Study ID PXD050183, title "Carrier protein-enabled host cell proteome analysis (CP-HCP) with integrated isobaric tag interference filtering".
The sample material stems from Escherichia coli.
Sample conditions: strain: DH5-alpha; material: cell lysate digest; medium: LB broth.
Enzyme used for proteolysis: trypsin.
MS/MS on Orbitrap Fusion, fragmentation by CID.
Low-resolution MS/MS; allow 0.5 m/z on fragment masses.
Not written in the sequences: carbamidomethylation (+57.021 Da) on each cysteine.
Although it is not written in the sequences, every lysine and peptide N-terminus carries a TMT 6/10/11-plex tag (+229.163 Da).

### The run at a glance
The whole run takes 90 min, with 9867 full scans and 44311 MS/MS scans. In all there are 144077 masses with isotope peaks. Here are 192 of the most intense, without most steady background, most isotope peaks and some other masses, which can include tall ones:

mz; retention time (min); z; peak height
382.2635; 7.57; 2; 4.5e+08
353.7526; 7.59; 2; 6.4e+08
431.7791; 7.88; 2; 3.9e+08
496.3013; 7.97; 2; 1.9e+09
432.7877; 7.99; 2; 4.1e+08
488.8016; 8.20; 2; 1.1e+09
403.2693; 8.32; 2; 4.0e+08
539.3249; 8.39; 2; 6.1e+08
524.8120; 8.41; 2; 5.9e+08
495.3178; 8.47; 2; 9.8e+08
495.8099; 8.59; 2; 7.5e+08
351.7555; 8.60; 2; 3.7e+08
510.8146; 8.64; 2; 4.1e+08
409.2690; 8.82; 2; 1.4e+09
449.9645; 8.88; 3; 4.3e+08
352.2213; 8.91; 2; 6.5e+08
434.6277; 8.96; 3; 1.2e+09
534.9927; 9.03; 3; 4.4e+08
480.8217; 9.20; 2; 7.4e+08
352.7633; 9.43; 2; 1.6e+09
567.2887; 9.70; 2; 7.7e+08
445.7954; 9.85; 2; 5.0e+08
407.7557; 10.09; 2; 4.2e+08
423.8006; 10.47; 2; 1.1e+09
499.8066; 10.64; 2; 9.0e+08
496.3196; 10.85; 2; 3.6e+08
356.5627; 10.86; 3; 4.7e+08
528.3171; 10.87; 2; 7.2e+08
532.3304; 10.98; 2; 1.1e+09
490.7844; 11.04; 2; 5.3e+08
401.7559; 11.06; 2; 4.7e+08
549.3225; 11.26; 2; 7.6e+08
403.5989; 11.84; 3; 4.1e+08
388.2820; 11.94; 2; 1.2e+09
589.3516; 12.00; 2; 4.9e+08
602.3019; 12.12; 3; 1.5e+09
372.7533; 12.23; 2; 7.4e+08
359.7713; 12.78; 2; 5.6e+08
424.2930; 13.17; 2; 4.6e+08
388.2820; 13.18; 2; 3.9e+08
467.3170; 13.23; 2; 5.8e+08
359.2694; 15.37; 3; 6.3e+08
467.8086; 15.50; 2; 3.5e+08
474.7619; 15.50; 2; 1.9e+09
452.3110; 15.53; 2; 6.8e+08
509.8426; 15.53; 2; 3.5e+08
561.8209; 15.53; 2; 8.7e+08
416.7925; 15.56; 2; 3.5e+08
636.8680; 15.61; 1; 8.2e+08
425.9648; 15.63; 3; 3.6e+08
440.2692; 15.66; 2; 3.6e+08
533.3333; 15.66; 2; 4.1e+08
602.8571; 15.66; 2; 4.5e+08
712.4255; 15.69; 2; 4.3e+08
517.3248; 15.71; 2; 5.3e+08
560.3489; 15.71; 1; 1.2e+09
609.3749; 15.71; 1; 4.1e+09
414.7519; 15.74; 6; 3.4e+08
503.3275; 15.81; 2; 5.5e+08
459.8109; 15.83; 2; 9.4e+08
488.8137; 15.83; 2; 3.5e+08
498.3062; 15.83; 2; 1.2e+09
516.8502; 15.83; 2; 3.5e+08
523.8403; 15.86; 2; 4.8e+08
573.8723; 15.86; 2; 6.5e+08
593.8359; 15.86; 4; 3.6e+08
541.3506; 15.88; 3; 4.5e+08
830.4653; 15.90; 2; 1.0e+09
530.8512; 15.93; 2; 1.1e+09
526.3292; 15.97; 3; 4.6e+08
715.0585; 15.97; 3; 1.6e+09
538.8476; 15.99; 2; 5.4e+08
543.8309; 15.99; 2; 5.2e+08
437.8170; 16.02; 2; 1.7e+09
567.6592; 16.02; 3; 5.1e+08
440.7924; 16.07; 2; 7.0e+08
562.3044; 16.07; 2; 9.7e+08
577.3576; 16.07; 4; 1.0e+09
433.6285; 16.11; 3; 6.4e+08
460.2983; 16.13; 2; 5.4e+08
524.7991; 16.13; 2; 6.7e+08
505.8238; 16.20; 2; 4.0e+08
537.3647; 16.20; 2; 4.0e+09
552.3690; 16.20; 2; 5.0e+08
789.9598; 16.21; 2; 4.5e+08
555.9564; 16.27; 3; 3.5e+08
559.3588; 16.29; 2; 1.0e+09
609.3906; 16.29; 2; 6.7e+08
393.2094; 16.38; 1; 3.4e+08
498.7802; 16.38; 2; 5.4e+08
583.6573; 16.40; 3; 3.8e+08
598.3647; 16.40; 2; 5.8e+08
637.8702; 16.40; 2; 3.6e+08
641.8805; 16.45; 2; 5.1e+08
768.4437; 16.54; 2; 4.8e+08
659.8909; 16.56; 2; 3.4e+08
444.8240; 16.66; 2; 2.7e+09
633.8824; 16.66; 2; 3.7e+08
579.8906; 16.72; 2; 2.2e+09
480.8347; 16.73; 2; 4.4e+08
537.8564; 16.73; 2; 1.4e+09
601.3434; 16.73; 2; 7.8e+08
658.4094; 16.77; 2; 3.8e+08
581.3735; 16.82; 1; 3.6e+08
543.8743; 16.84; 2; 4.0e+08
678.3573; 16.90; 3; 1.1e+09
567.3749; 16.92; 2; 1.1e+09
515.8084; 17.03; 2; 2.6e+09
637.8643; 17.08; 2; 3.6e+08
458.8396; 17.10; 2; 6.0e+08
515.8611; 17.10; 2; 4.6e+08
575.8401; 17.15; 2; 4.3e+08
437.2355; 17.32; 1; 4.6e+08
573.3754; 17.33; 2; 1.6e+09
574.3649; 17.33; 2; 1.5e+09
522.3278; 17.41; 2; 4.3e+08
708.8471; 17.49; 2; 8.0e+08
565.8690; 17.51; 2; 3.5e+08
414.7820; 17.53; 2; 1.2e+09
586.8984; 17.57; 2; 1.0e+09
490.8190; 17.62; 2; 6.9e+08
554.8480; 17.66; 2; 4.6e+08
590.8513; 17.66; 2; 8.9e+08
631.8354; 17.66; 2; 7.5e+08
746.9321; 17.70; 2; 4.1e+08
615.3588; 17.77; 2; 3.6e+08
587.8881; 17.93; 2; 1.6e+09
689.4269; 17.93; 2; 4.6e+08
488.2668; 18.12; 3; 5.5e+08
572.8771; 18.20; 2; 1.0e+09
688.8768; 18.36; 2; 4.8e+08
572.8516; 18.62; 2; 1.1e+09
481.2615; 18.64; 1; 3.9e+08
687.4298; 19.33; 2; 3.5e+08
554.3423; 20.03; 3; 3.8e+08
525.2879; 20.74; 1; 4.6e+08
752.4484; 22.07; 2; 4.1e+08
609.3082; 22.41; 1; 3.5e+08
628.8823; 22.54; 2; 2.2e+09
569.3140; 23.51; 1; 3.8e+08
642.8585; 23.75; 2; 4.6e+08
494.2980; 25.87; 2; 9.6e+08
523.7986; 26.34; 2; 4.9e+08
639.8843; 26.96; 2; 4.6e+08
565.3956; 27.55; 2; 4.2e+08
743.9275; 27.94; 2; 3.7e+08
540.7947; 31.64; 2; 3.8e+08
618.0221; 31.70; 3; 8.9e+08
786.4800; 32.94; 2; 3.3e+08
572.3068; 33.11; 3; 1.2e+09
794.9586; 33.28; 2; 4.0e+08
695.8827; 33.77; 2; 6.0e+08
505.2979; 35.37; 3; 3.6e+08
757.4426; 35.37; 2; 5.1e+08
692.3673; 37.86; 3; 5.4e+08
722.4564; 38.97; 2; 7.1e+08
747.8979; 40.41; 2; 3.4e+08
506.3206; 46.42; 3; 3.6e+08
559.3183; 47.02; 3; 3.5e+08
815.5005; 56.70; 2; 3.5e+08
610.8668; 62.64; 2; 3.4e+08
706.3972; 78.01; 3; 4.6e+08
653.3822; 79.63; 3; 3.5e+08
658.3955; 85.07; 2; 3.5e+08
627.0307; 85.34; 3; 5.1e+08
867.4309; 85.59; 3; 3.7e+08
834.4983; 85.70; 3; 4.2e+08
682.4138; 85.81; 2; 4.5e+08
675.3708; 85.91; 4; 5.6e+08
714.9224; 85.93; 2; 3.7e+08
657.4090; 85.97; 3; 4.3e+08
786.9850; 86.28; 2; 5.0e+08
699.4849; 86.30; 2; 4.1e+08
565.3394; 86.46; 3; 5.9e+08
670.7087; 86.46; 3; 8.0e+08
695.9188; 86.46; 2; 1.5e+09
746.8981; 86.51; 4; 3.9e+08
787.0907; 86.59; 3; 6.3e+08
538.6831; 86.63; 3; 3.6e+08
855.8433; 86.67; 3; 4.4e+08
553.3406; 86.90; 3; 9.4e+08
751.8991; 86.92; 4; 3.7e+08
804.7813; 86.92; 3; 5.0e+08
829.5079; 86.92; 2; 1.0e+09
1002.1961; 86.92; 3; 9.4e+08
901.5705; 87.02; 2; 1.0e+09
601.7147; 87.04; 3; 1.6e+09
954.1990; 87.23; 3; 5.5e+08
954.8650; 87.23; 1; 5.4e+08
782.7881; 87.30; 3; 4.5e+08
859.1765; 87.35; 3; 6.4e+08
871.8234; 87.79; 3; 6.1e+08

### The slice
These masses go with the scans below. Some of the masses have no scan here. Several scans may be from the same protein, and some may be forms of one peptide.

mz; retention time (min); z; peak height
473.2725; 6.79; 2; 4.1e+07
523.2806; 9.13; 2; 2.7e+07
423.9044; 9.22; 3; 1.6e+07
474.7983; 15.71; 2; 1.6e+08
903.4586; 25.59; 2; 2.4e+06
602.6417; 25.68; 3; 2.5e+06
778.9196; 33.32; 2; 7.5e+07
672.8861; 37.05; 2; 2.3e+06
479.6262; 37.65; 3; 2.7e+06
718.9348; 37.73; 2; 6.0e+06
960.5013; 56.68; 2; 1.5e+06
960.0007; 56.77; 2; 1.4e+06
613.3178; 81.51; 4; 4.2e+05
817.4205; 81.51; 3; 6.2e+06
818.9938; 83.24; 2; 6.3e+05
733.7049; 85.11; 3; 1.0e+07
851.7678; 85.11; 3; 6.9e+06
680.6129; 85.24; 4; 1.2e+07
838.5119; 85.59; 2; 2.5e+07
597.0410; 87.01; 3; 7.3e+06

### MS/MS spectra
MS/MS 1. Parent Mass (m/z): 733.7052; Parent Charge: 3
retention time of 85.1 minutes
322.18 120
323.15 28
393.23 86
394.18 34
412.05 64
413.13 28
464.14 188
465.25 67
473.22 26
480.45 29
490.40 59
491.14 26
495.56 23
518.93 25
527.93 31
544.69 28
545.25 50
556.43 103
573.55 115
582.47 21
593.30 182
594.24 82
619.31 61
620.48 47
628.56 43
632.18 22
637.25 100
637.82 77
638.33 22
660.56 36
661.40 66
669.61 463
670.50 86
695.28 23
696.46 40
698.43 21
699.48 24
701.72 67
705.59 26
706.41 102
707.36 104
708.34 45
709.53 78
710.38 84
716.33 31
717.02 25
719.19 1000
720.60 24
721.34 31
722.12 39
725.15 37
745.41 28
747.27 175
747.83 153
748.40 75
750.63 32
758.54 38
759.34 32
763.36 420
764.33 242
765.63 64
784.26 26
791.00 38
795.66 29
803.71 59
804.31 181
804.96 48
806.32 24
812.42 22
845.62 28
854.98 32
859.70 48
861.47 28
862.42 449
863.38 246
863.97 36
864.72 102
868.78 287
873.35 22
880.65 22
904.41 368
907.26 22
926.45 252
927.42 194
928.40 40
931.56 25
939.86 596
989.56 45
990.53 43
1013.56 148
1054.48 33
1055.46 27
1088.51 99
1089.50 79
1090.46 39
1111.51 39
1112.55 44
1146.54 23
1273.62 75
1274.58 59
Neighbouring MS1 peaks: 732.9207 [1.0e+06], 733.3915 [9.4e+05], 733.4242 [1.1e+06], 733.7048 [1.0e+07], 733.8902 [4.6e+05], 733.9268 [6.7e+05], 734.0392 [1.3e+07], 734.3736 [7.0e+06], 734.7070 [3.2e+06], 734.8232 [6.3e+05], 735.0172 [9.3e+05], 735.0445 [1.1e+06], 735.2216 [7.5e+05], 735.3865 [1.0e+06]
Proposed peptide: FIEQDPEGQYGLEAAFR (confidence 99%)
Protein: DNA-directed RNA polymerase subunit beta (rpoB, P0A8V4)
Peak assignments:
322.18  y2
393.23  y3
464.14  y4
465.25  y4 M+1
556.43  y10++
573.55  b8++
593.30  y5
594.24  y5 M+1
619.31  b3
637.25  b9++
669.61  y12++
706.41  y6
719.19  b10++
745.41  y7-H2O
747.83  b11++
763.36  y7
764.33  y7 M+1
804.31  b12++
862.42  b5
863.38  b5 M+1
868.78  b13++
904.41  b14++
926.45  y8
939.86  b15++
1054.48  y9
1055.46  y9 M+1
1088.51  b7
1089.50  b7 M+1
1111.51  y10
1273.62  b9
1274.58  b9 M+1

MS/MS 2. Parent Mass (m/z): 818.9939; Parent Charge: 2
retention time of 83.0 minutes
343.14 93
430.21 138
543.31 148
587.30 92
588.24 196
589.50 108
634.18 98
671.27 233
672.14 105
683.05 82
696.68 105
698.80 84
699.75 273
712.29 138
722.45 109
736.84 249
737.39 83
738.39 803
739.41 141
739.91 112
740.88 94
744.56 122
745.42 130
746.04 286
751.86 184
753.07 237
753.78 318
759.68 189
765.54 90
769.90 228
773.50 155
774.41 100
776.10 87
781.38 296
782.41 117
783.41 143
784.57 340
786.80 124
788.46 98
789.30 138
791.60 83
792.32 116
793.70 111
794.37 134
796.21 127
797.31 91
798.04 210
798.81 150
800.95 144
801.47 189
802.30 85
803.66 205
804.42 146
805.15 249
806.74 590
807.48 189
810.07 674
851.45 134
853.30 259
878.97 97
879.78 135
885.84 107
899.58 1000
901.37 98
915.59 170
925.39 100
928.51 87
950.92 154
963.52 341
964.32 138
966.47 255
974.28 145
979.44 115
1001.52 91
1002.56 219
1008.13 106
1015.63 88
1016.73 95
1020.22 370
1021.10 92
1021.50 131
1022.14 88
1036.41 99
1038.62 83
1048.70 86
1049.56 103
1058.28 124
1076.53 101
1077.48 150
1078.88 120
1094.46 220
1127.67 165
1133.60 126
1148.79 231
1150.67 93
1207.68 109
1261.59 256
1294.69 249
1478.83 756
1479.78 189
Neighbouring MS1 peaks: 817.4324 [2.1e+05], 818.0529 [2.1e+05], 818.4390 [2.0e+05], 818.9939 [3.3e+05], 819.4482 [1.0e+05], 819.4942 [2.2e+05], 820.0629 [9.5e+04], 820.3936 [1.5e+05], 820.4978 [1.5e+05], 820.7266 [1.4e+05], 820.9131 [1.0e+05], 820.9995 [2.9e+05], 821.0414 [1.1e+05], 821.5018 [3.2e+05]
Proposed peptide: LSIQLDSFQK (confidence 99%)
Protein: DNA-directed RNA polymerase subunit beta (rpoB, P0A8V4)
Peak assignments:
343.14  b1
430.21  b2
543.31  b3
671.27  b4
672.14  b4 M+1
738.39  y4
739.41  y4 M+1
784.57  b5
810.07  parent-H2O++
853.30  y5
899.58  b6
966.47  y6
1094.46  y7
1133.60  b8
1207.68  y8
1261.59  b9
1294.69  y9

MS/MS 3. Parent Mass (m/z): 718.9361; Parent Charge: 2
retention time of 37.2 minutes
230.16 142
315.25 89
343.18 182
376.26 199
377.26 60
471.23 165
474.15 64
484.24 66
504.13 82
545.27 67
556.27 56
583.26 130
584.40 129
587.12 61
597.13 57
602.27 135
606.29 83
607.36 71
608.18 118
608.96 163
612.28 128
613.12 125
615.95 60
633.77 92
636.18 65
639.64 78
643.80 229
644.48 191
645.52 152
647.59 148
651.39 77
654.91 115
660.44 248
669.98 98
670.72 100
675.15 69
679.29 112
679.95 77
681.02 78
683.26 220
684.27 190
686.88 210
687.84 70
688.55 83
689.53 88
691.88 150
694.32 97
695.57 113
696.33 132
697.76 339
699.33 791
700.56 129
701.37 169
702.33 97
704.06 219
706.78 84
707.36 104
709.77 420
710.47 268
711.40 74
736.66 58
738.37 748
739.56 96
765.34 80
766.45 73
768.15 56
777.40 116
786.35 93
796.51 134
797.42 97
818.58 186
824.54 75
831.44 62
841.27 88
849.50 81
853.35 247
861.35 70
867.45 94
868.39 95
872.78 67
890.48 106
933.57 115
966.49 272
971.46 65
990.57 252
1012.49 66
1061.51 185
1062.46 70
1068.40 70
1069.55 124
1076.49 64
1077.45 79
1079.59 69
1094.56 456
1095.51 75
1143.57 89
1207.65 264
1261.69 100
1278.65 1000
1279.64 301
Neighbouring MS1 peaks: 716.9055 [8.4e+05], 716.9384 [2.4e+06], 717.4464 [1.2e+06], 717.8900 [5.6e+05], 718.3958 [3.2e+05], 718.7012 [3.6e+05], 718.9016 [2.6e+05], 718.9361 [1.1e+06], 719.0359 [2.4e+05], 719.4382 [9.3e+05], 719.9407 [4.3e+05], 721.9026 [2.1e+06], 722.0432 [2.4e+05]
Relative to scan 2, this peptide measures about 200.12 Da lighter. The peaks in common include scan 2's b1, y4, y5, y6 and y7. Shifted by that mass: scan 2's b4 to 471.23 (b2 here), b6 to 699.33 (b4 here), b8 to 933.57 (b6 here), b9 to 1061.51 (b7 here).
Proposed peptide: IQLDSFQK (confidence 99%)
Protein: DNA-directed RNA polymerase subunit beta (rpoB, P0A8V4)
Peak assignments:
315.25  a1
343.18  b1
376.26  y1
377.26  y1 M+1
471.23  b2
504.13  y2
556.27  a3
651.39  y3
699.33  b4
709.77  parent-H2O++
738.37  y4
739.56  y4 M+1
786.35  b5
853.35  y5
933.57  b6
966.49  y6
1061.51  b7
1062.46  b7 M+1
1076.49  y7-H2O
1077.45  y7-NH3
1094.56  y7
1095.51  y7 M+1

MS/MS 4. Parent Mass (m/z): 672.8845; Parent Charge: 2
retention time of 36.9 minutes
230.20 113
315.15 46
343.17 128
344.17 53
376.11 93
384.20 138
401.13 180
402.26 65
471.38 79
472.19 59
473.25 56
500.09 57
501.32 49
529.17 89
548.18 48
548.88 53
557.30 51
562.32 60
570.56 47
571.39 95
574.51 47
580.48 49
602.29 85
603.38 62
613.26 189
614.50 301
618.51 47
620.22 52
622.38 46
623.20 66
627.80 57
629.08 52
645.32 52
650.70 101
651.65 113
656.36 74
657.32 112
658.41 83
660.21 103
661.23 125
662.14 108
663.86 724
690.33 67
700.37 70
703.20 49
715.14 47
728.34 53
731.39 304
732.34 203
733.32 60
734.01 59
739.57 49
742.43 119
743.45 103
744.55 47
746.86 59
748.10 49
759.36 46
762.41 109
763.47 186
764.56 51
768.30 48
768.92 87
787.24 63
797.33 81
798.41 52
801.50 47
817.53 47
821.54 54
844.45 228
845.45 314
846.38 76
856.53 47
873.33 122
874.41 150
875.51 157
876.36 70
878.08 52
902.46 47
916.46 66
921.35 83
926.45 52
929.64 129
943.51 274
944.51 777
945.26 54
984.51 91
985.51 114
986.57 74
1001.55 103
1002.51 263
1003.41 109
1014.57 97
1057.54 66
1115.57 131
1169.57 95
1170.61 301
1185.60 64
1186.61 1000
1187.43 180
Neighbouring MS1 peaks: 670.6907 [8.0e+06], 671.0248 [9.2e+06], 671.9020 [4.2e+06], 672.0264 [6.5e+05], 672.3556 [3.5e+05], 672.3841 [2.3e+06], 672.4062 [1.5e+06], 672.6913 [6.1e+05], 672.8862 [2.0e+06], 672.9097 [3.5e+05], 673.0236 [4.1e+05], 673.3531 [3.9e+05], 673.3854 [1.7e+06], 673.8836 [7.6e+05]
Proposed peptide: LQMELVPER at M+1 (confidence 95%)
Protein: DNA-directed RNA polymerase subunit beta (rpoB, P0A8V4)
Peak assignments:
315.15  a1
343.17  b1
384.20  y3-NH3
401.13  y3
402.26  y3 M+1
471.38  b2
602.29  b3
613.26  y5
663.86  parent-H2O++
731.39  b4
742.43  y6
844.45  b5
873.33  y7
926.45  b6-NH3
943.51  b6
1001.55  y8
1169.57  b8

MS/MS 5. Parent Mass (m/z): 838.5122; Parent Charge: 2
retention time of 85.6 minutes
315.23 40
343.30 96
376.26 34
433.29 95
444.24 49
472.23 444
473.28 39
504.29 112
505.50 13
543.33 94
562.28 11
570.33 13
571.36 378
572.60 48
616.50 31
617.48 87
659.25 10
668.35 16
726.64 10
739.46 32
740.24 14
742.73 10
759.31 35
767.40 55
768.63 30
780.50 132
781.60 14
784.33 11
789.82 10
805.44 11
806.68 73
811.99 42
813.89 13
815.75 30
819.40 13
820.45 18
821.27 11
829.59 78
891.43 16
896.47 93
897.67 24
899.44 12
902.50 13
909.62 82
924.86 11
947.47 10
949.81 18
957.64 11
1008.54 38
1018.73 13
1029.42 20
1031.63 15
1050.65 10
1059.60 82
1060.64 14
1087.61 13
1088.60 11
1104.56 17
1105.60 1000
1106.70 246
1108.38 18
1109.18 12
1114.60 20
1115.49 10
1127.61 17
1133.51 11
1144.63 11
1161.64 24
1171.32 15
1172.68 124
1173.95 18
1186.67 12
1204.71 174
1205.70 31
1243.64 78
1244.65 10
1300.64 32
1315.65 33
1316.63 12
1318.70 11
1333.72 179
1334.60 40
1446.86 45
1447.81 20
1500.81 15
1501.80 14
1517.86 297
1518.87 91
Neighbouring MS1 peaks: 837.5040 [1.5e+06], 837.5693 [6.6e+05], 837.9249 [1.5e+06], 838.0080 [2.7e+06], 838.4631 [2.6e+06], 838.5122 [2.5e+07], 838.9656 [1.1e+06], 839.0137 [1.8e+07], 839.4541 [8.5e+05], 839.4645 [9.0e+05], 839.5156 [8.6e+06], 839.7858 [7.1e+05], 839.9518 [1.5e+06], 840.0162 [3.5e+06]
Proposed peptide: IEVPVEYIAGK (confidence 99%)
Protein: DNA-directed RNA polymerase subunit beta (rpoB, P0A8V4)
Peak assignments:
315.23  a1
343.30  b1
376.26  y1
433.29  y2
444.24  a2
472.23  b2
473.28  b2 M+1
504.29  y3
543.33  a3
571.36  b3
617.48  y4
739.46  a5
767.40  b5
780.50  y5
781.60  y5 M+1
829.59  parent-H2O++
896.47  b6
897.67  b6 M+1
909.62  y6
1008.54  y7
1059.60  b7
1060.64  b7 M+1
1105.60  y8
1106.70  y8 M+1
1172.68  b8
1204.71  y9
1205.70  y9 M+1
1243.64  b9
1244.65  b9 M+1
1300.64  b10
1315.65  y10-H2O
1316.63  y10-H2O M+1
1333.72  y10
1334.60  y10 M+1

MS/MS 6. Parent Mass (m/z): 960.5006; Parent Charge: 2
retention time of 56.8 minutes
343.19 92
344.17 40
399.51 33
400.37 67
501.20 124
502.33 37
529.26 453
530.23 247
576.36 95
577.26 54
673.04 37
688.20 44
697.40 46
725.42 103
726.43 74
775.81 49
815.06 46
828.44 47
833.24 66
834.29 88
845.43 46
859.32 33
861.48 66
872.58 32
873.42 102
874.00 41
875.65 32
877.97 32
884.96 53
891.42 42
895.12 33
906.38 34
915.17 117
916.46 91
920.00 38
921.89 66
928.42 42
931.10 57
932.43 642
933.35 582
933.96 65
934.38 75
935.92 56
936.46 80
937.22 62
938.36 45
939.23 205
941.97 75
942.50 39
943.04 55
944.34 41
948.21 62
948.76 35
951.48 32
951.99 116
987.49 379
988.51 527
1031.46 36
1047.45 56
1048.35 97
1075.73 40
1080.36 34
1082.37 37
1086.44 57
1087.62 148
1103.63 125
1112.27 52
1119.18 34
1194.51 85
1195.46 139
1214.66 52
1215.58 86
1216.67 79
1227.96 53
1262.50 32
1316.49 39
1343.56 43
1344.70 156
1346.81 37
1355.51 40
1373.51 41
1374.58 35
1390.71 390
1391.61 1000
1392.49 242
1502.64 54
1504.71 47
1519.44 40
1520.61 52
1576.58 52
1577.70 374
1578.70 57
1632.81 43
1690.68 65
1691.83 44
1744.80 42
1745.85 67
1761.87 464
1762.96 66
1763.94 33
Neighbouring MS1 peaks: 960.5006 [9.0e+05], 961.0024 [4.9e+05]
Proposed peptide: LGEPVFDVQ(+0.98)ECQIR (confidence 75%)
Protein: DNA-directed RNA polymerase subunit beta (rpoB, P0A8V4), if the peptide is right
Peak assignments:
343.19  b1
400.37  b2
501.20  a3
529.26  b3
576.36  y4
697.40  a5
725.42  b5
834.29  y6
872.58  b6
916.46  y7-NH3
933.35  y7
951.48  parent-H2O++
987.49  b7
1031.46  y8-NH3
1048.35  y8
1195.46  y9
1215.58  b9
1216.67  b9 M+1
1344.70  b10
1373.51  y11-H2O
1391.61  y11
1392.49  y11 M+1
1502.64  y12-H2O
1504.71  b11
1520.61  y12
1577.70  y13
1578.70  y13 M+1
1632.81  b12
1745.85  b13

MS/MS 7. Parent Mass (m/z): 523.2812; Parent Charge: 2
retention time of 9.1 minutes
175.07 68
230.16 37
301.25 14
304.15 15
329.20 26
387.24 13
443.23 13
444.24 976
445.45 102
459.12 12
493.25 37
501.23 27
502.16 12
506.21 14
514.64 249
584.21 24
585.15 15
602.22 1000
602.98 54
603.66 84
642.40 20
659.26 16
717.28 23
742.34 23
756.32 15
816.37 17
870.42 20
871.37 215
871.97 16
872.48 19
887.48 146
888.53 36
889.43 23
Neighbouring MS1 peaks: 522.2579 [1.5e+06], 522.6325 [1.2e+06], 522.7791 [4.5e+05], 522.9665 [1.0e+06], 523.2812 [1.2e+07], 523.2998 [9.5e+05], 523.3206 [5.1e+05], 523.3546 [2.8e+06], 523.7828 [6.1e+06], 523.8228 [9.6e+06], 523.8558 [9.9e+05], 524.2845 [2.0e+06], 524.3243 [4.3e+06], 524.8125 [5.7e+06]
Proposed peptide: VDPTNDR (confidence 98%)
Protein: DNA-directed RNA polymerase subunit beta (rpoB, P0A8V4)
Peak assignments:
175.07  y1
301.25  a1
329.20  b1
444.24  b2
584.21  y5-H2O
602.22  y5
642.40  b4
717.28  y6
871.37  b6

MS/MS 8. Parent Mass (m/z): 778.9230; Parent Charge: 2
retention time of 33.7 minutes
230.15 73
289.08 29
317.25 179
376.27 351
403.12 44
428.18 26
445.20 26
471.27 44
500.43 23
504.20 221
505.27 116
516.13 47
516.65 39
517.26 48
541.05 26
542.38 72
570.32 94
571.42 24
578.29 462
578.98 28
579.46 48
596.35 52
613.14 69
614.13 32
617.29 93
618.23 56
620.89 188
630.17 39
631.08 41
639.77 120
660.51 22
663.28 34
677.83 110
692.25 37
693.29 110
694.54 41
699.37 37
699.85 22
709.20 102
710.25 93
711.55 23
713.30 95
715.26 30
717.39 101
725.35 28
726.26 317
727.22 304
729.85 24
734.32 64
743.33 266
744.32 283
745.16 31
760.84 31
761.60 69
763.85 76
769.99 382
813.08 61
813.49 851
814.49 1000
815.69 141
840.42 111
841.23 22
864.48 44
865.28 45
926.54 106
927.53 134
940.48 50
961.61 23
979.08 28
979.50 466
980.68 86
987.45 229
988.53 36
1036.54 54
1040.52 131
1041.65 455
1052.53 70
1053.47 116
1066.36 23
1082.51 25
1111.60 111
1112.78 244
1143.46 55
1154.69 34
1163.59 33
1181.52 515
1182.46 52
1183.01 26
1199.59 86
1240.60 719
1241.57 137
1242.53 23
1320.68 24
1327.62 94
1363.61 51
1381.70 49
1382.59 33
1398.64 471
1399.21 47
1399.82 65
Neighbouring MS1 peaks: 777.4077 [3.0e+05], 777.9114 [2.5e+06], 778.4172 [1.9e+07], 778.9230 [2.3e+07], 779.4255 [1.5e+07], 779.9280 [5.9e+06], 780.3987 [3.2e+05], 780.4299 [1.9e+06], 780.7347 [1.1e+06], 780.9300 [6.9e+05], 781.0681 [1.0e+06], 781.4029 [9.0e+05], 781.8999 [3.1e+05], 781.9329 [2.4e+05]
Proposed peptide: SPGVFFDSDK (confidence 99%)
Protein: DNA-directed RNA polymerase subunit beta (rpoB, P0A8V4)
Peak assignments:
289.08  a1
317.25  b1
376.27  y1
471.27  b3
542.38  a4
570.32  b4
571.42  b4 M+1
578.29  y3
620.89  y9++
693.29  y4
699.37  b5-H2O
717.39  b5
769.99  parent-H2O++
840.42  y5
841.23  y5 M+1
864.48  b6
979.50  b7
980.68  b7 M+1
987.45  y6
988.53  y6 M+1
1143.46  y8
1163.59  b9-H2O
1181.52  b9
1182.46  b9 M+1
1240.60  y9
1241.57  y9 M+1

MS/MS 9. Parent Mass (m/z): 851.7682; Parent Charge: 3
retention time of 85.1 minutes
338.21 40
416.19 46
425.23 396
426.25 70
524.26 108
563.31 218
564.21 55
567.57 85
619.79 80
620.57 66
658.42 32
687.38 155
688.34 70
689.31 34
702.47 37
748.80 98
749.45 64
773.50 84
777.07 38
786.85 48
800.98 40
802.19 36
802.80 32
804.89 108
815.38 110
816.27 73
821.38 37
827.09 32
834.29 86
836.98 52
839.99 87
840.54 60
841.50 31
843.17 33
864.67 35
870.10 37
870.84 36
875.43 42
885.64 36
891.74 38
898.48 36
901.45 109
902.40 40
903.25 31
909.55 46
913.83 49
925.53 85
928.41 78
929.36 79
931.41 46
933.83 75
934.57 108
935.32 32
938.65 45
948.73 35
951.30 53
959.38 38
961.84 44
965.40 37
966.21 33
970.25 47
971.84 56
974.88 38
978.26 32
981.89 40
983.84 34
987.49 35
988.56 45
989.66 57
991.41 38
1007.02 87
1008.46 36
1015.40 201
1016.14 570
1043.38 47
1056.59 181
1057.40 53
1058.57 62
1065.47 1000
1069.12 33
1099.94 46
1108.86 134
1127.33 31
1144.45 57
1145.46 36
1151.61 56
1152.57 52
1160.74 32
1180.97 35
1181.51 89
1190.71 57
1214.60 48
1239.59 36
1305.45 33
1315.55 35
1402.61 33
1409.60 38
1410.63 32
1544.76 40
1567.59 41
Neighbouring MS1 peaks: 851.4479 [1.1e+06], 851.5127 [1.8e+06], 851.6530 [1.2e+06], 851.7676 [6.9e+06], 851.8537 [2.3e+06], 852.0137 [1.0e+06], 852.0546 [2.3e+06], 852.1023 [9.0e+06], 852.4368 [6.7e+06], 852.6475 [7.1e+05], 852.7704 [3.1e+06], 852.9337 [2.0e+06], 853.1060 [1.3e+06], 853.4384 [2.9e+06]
Proposed peptide: SVFPIQSYSGNSELQYVSYR (confidence 99%)
Protein: DNA-directed RNA polymerase subunit beta (rpoB, P0A8V4)
Peak assignments:
338.21  y2
416.19  b2
425.23  y3
426.25  y3 M+1
524.26  y4
563.31  b3
564.21  b3 M+1
619.79  b9++
658.42  y11++
687.38  y5
688.34  y5 M+1
748.80  b12++
773.50  b5
804.89  b13-H2O++ or b13-NH3++
815.38  y6
816.27  y6 M+1
901.45  b6
902.40  b6 M+1
928.41  y7
988.56  b7
1015.40  b16++
1065.47  b17++
1108.86  b18++
1144.45  y9
1145.46  y9 M+1
1151.61  b8
1181.51  b19-H2O++ or b19-NH3++
1315.55  y11
1402.61  y12

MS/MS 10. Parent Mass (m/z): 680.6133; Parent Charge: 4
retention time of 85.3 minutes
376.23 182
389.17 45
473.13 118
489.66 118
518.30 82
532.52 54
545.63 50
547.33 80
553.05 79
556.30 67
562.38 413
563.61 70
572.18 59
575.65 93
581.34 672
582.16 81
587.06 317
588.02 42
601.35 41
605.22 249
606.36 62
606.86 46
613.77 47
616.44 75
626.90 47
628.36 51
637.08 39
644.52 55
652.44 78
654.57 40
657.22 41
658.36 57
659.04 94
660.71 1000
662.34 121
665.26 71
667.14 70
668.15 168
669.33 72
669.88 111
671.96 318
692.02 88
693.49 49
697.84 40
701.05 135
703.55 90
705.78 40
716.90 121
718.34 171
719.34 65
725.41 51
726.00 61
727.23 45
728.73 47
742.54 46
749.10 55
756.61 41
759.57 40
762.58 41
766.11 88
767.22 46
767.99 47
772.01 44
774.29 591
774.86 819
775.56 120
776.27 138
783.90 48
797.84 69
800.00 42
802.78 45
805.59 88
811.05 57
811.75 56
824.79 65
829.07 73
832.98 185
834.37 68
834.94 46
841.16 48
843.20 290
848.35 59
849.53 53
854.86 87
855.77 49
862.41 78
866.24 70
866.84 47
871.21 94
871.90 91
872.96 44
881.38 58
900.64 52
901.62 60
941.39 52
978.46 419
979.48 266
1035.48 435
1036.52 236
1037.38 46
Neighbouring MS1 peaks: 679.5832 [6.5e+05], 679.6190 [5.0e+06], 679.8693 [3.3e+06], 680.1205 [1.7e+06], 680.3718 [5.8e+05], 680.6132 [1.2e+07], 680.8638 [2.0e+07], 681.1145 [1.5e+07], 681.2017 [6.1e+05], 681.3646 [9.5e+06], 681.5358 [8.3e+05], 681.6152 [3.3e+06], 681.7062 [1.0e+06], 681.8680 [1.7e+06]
Proposed peptide: RIETLFTNDLDHGPYISETLR (confidence 99%)
Protein: DNA-directed RNA polymerase subunit beta (rpoB, P0A8V4)
Peak assignments:
389.17  y3
518.30  y4
562.38  b12+++
581.34  b13+++
587.06  y10++
605.22  y5
606.36  y5 M+1
628.36  b3
660.71  b9++
668.15  b15+++
701.05  y12++
716.90  b10++
718.34  y6
719.34  y6 M+1
774.86  b11++
871.90  b13++
881.38  y7
978.46  y8
979.48  y8 M+1
1035.48  y9
1036.52  y9 M+1

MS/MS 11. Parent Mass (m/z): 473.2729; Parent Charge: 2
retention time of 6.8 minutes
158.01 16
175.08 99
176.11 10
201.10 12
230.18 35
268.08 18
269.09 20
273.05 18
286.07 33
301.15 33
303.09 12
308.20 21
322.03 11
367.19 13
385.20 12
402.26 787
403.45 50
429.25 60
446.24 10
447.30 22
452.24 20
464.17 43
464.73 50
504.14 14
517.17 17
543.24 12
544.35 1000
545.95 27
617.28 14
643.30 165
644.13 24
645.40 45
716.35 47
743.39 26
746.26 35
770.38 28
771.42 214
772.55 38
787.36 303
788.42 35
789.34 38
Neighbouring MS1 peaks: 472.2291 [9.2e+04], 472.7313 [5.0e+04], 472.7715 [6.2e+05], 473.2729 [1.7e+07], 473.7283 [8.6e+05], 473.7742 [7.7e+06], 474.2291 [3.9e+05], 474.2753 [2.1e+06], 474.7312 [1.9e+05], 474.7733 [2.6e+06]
Proposed peptide: AQDVAGR (confidence 98%)
Protein: Probable diguanylate cyclase DgcQ (dgcQ, Q8XB92)
Peak assignments:
175.08  y1
286.07  y3-NH3
301.15  b1
402.26  y4
403.45  y4 M+1
429.25  b2
544.35  b3
643.30  b4
644.13  b4 M+1
645.40  y6
743.39  a6
771.42  b6
772.55  b6 M+1

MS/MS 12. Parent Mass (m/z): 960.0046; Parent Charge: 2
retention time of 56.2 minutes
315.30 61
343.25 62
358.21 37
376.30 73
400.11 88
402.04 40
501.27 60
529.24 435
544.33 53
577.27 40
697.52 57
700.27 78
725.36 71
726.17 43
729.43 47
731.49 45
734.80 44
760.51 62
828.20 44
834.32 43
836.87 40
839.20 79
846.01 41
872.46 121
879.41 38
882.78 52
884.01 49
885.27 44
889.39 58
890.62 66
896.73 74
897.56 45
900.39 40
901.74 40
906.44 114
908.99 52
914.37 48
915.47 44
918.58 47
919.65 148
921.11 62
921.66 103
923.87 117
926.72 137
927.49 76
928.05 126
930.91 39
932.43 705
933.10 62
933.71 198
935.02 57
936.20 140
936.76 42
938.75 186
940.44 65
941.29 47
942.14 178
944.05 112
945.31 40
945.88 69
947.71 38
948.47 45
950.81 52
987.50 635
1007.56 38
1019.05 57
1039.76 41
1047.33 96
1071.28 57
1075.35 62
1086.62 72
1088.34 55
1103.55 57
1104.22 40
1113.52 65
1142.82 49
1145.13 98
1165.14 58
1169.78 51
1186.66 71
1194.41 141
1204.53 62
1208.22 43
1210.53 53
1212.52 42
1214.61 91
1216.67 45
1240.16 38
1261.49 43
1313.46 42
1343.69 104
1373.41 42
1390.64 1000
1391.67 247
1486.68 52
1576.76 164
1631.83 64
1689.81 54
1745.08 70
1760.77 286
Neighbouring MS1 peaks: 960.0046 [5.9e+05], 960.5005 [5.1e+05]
Proposed peptide: LGEPVFDVQECQIR (confidence 99%)
Protein: DNA-directed RNA polymerase subunit beta (rpoB, P0A8V4)
Peak assignments:
315.30  a1
343.25  b1
400.11  b2
501.27  a3
529.24  b3
725.36  b5
726.17  b5 M+1
872.46  b6
914.37  y7-H2O
932.43  y7
987.50  b7
1047.33  y8
1086.62  b8
1186.66  a9
1194.41  y9
1214.61  b9
1343.69  b10
1390.64  y11
1391.67  y11 M+1
1486.68  b11-NH3
1576.76  y13
1631.83  b12

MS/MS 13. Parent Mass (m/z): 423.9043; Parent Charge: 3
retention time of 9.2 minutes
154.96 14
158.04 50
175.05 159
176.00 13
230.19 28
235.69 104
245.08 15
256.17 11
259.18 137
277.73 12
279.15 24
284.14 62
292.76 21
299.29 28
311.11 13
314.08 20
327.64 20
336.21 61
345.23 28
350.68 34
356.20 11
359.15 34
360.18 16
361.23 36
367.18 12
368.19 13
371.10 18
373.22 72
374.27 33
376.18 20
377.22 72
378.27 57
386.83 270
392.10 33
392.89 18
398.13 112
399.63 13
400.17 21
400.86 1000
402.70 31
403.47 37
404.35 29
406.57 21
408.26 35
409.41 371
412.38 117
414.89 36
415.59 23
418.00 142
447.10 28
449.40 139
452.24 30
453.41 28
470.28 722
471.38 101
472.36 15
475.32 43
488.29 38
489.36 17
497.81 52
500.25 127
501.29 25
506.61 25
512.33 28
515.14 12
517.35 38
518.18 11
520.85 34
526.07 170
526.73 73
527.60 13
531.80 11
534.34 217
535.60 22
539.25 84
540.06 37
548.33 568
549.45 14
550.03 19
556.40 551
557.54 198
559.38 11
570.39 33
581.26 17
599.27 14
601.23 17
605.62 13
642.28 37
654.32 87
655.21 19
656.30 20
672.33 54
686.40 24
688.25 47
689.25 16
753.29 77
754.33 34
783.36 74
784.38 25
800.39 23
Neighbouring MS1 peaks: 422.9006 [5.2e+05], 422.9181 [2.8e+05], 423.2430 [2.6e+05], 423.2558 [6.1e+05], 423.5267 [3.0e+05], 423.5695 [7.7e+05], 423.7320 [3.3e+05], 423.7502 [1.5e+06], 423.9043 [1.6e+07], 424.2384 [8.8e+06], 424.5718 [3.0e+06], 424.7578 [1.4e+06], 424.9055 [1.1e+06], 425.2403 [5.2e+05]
Proposed peptide: MRPGEPPTR (confidence 99%)
Protein: DNA-directed RNA polymerase subunit beta (rpoB, P0A8V4)
Peak assignments:
175.05  y1
235.69  y4++
259.18  b2++ or y2-NH3
361.23  b1
373.22  y3
400.86  b5++
418.00  parent-H2O+++
449.40  b6++
470.28  y4
471.38  y4 M+1
500.25  b2-NH3
501.29  b2-NH3 M+1
517.35  b2
518.18  b2 M+1
539.25  b8-H2O++
548.33  b8++
654.32  b4-NH3
655.21  b4-NH3 M+1
753.29  y7
754.33  y7 M+1
800.39  b5

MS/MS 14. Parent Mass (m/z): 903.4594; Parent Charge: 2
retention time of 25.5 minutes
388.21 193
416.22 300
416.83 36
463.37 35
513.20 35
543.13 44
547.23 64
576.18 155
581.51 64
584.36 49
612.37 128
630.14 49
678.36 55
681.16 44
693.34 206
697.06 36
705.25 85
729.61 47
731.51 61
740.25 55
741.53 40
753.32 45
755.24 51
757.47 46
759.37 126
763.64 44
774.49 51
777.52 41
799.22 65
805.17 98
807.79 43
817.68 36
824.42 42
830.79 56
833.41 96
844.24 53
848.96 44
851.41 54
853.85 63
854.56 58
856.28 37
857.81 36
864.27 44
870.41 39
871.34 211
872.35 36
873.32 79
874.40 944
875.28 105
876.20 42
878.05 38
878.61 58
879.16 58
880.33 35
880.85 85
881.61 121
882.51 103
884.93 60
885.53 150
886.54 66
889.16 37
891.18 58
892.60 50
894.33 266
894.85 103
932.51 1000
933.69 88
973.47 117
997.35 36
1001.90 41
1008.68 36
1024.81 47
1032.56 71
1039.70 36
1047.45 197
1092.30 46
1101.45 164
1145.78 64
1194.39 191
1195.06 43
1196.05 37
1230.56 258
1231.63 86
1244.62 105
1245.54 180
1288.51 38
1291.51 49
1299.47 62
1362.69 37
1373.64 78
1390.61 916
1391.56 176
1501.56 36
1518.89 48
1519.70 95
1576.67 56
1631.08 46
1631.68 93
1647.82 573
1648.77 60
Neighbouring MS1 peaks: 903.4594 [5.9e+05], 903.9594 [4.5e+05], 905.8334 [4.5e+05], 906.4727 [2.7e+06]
Relative to scan 12, this peptide measures about 113.09 Da lighter. Recurring here: scan 12's y7, y8, y9 and y11. Moved by the same mass: scan 12's b5 to 612.37 (b4 here), b6 to 759.37 (b5 here), b7 to 874.40 (b6 here), b8 to 973.47 (b7 here), b9 to 1101.45 (b8 here).
Proposed peptide: GEPVFDVQECQIR (confidence 99%)
Protein: DNA-directed RNA polymerase subunit beta (rpoB, P0A8V4)
Peak assignments:
388.21  a2
416.22  y3 or b2
513.20  b3
576.18  y4
584.36  a4
612.37  b4
705.25  y5
759.37  b5
833.41  y6
874.40  b6
875.28  b6 M+1
894.33  parent-H2O++
932.51  y7
933.69  y7 M+1
973.47  b7
1047.45  y8
1101.45  b8
1194.39  y9
1230.56  b9
1231.63  b9 M+1
1390.61  y11
1391.56  y11 M+1
1519.70  y12
1631.68  b12

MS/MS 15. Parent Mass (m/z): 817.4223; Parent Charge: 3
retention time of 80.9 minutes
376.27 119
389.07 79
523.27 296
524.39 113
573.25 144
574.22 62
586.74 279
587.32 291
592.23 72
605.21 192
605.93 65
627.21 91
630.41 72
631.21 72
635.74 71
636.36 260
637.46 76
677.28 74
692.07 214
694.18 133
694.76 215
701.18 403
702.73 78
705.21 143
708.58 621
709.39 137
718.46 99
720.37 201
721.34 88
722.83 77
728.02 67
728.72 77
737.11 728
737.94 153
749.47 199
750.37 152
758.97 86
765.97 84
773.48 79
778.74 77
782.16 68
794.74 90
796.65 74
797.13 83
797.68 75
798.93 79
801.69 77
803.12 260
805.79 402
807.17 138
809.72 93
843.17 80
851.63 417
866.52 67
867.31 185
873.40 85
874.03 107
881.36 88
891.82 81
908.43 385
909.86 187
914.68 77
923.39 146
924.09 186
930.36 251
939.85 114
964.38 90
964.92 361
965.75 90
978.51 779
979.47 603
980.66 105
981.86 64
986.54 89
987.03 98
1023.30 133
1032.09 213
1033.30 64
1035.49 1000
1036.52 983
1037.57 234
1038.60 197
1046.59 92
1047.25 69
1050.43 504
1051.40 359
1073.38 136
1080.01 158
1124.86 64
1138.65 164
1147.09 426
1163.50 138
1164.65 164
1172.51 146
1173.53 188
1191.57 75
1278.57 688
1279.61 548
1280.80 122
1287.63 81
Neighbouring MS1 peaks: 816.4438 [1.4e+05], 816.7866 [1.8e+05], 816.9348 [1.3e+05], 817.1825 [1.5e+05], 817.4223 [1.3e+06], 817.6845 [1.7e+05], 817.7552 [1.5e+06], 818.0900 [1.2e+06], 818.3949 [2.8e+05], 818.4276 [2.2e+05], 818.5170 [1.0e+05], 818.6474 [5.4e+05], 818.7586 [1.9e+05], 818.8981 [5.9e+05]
Compared with scan 10, this peptide measures about 269.18 Da lighter. Shared peaks include that scan's y3, y5, y6, y7, y8, y9, y10++ and y12++. Moved by the same mass, divided by the ion's charge: scan 10's b13++ to 737.11 (b11++ here).
Proposed peptide: ETLFTNDLDHGPYISETLR (confidence 99%)
Protein: DNA-directed RNA polymerase subunit beta (rpoB, P0A8V4)
Peak assignments:
389.07  y3
573.25  b3
574.22  b3 M+1
586.74  y10++
605.21  y5
701.18  y12++
708.58  b10++
718.46  y6
720.37  b4
721.34  b4 M+1
737.11  b11++
881.36  y7
923.39  b14++
978.51  y8
979.47  y8 M+1
1035.49  y9
1046.59  y18++
1050.43  b7
1051.40  b7 M+1
1138.65  b18++
1163.50  b8
1172.51  y10
1278.57  b9
1279.61  b9 M+1
1287.63  y11

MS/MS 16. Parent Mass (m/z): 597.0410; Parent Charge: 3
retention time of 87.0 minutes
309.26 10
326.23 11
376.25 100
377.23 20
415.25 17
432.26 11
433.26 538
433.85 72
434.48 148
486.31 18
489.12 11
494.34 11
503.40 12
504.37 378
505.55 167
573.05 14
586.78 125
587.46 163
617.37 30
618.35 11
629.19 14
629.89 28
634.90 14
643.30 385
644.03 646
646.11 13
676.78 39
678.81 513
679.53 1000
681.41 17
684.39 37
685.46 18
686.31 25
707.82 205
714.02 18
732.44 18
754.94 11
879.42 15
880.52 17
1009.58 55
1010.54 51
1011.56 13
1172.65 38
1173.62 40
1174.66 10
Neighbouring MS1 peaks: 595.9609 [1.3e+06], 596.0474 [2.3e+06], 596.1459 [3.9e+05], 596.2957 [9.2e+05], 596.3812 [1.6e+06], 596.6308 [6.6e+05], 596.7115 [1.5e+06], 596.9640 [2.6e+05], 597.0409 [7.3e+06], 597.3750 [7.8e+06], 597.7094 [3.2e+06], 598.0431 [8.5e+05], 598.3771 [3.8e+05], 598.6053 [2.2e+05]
Against scan 5, the neutral mass is about 113.09 Da heavier. Shared peaks include that scan's y1, y2, y3 and y4. Moved by the same mass: scan 5's b3 to 684.39 (b4 here), b5 to 880.52 (b6 here), b6 to 1009.58 (b7 here), b7 to 1172.65 (b8 here).
Proposed peptide: LIEVPVEYIAGK (confidence 99%)
Protein: DNA-directed RNA polymerase subunit beta (rpoB, P0A8V4)
Peak assignments:
376.25  y1
377.23  y1 M+1
433.26  y2
504.37  y3
586.78  b8++
617.37  y4
618.35  y4 M+1
643.30  b9++
678.81  b10++
684.39  b4
685.46  b4 M+1
707.82  b11++
880.52  b6
1009.58  b7
1172.65  b8

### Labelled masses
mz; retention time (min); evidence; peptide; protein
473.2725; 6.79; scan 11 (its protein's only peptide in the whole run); AQDVAGR; dgcQ (rests on one peptide)
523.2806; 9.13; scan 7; VDPTNDR; rpoB
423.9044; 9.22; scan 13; MRPGEPPTR; rpoB
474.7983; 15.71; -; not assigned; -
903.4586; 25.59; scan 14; GEPVFDVQECQIR; rpoB
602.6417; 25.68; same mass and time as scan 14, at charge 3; GEPVFDVQECQIR; rpoB
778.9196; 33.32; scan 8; SPGVFFDSDK; rpoB
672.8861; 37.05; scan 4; LQMELVPER at M+1; rpoB
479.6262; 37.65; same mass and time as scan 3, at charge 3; IQLDSFQK; rpoB
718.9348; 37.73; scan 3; IQLDSFQK; rpoB
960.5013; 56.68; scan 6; LGEPVFDVQ(+0.98)ECQIR (uncertain); rpoB, if the peptide is right
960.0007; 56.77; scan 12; LGEPVFDVQECQIR; rpoB
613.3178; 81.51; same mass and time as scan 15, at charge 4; ETLFTNDLDHGPYISETLR; rpoB
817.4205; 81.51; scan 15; ETLFTNDLDHGPYISETLR; rpoB
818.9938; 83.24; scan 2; LSIQLDSFQK; rpoB
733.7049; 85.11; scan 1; FIEQDPEGQYGLEAAFR; rpoB
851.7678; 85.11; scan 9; SVFPIQSYSGNSELQYVSYR; rpoB
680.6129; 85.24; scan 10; RIETLFTNDLDHGPYISETLR; rpoB
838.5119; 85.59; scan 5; IEVPVEYIAGK; rpoB
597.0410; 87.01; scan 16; LIEVPVEYIAGK; rpoB

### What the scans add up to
- Scans 1, 2, 3, 4, 5, 7, 8, 9, 10, 12, 13, 14, 15 and 16: 14 peptides of DNA-directed RNA polymerase subunit beta (rpoB, P0A8V4). These scans cover residues 28-88, 152-161, 237-245, 284-295, 332-359 and 370-378 of its 1342 residues. Scan 6 may belong here too.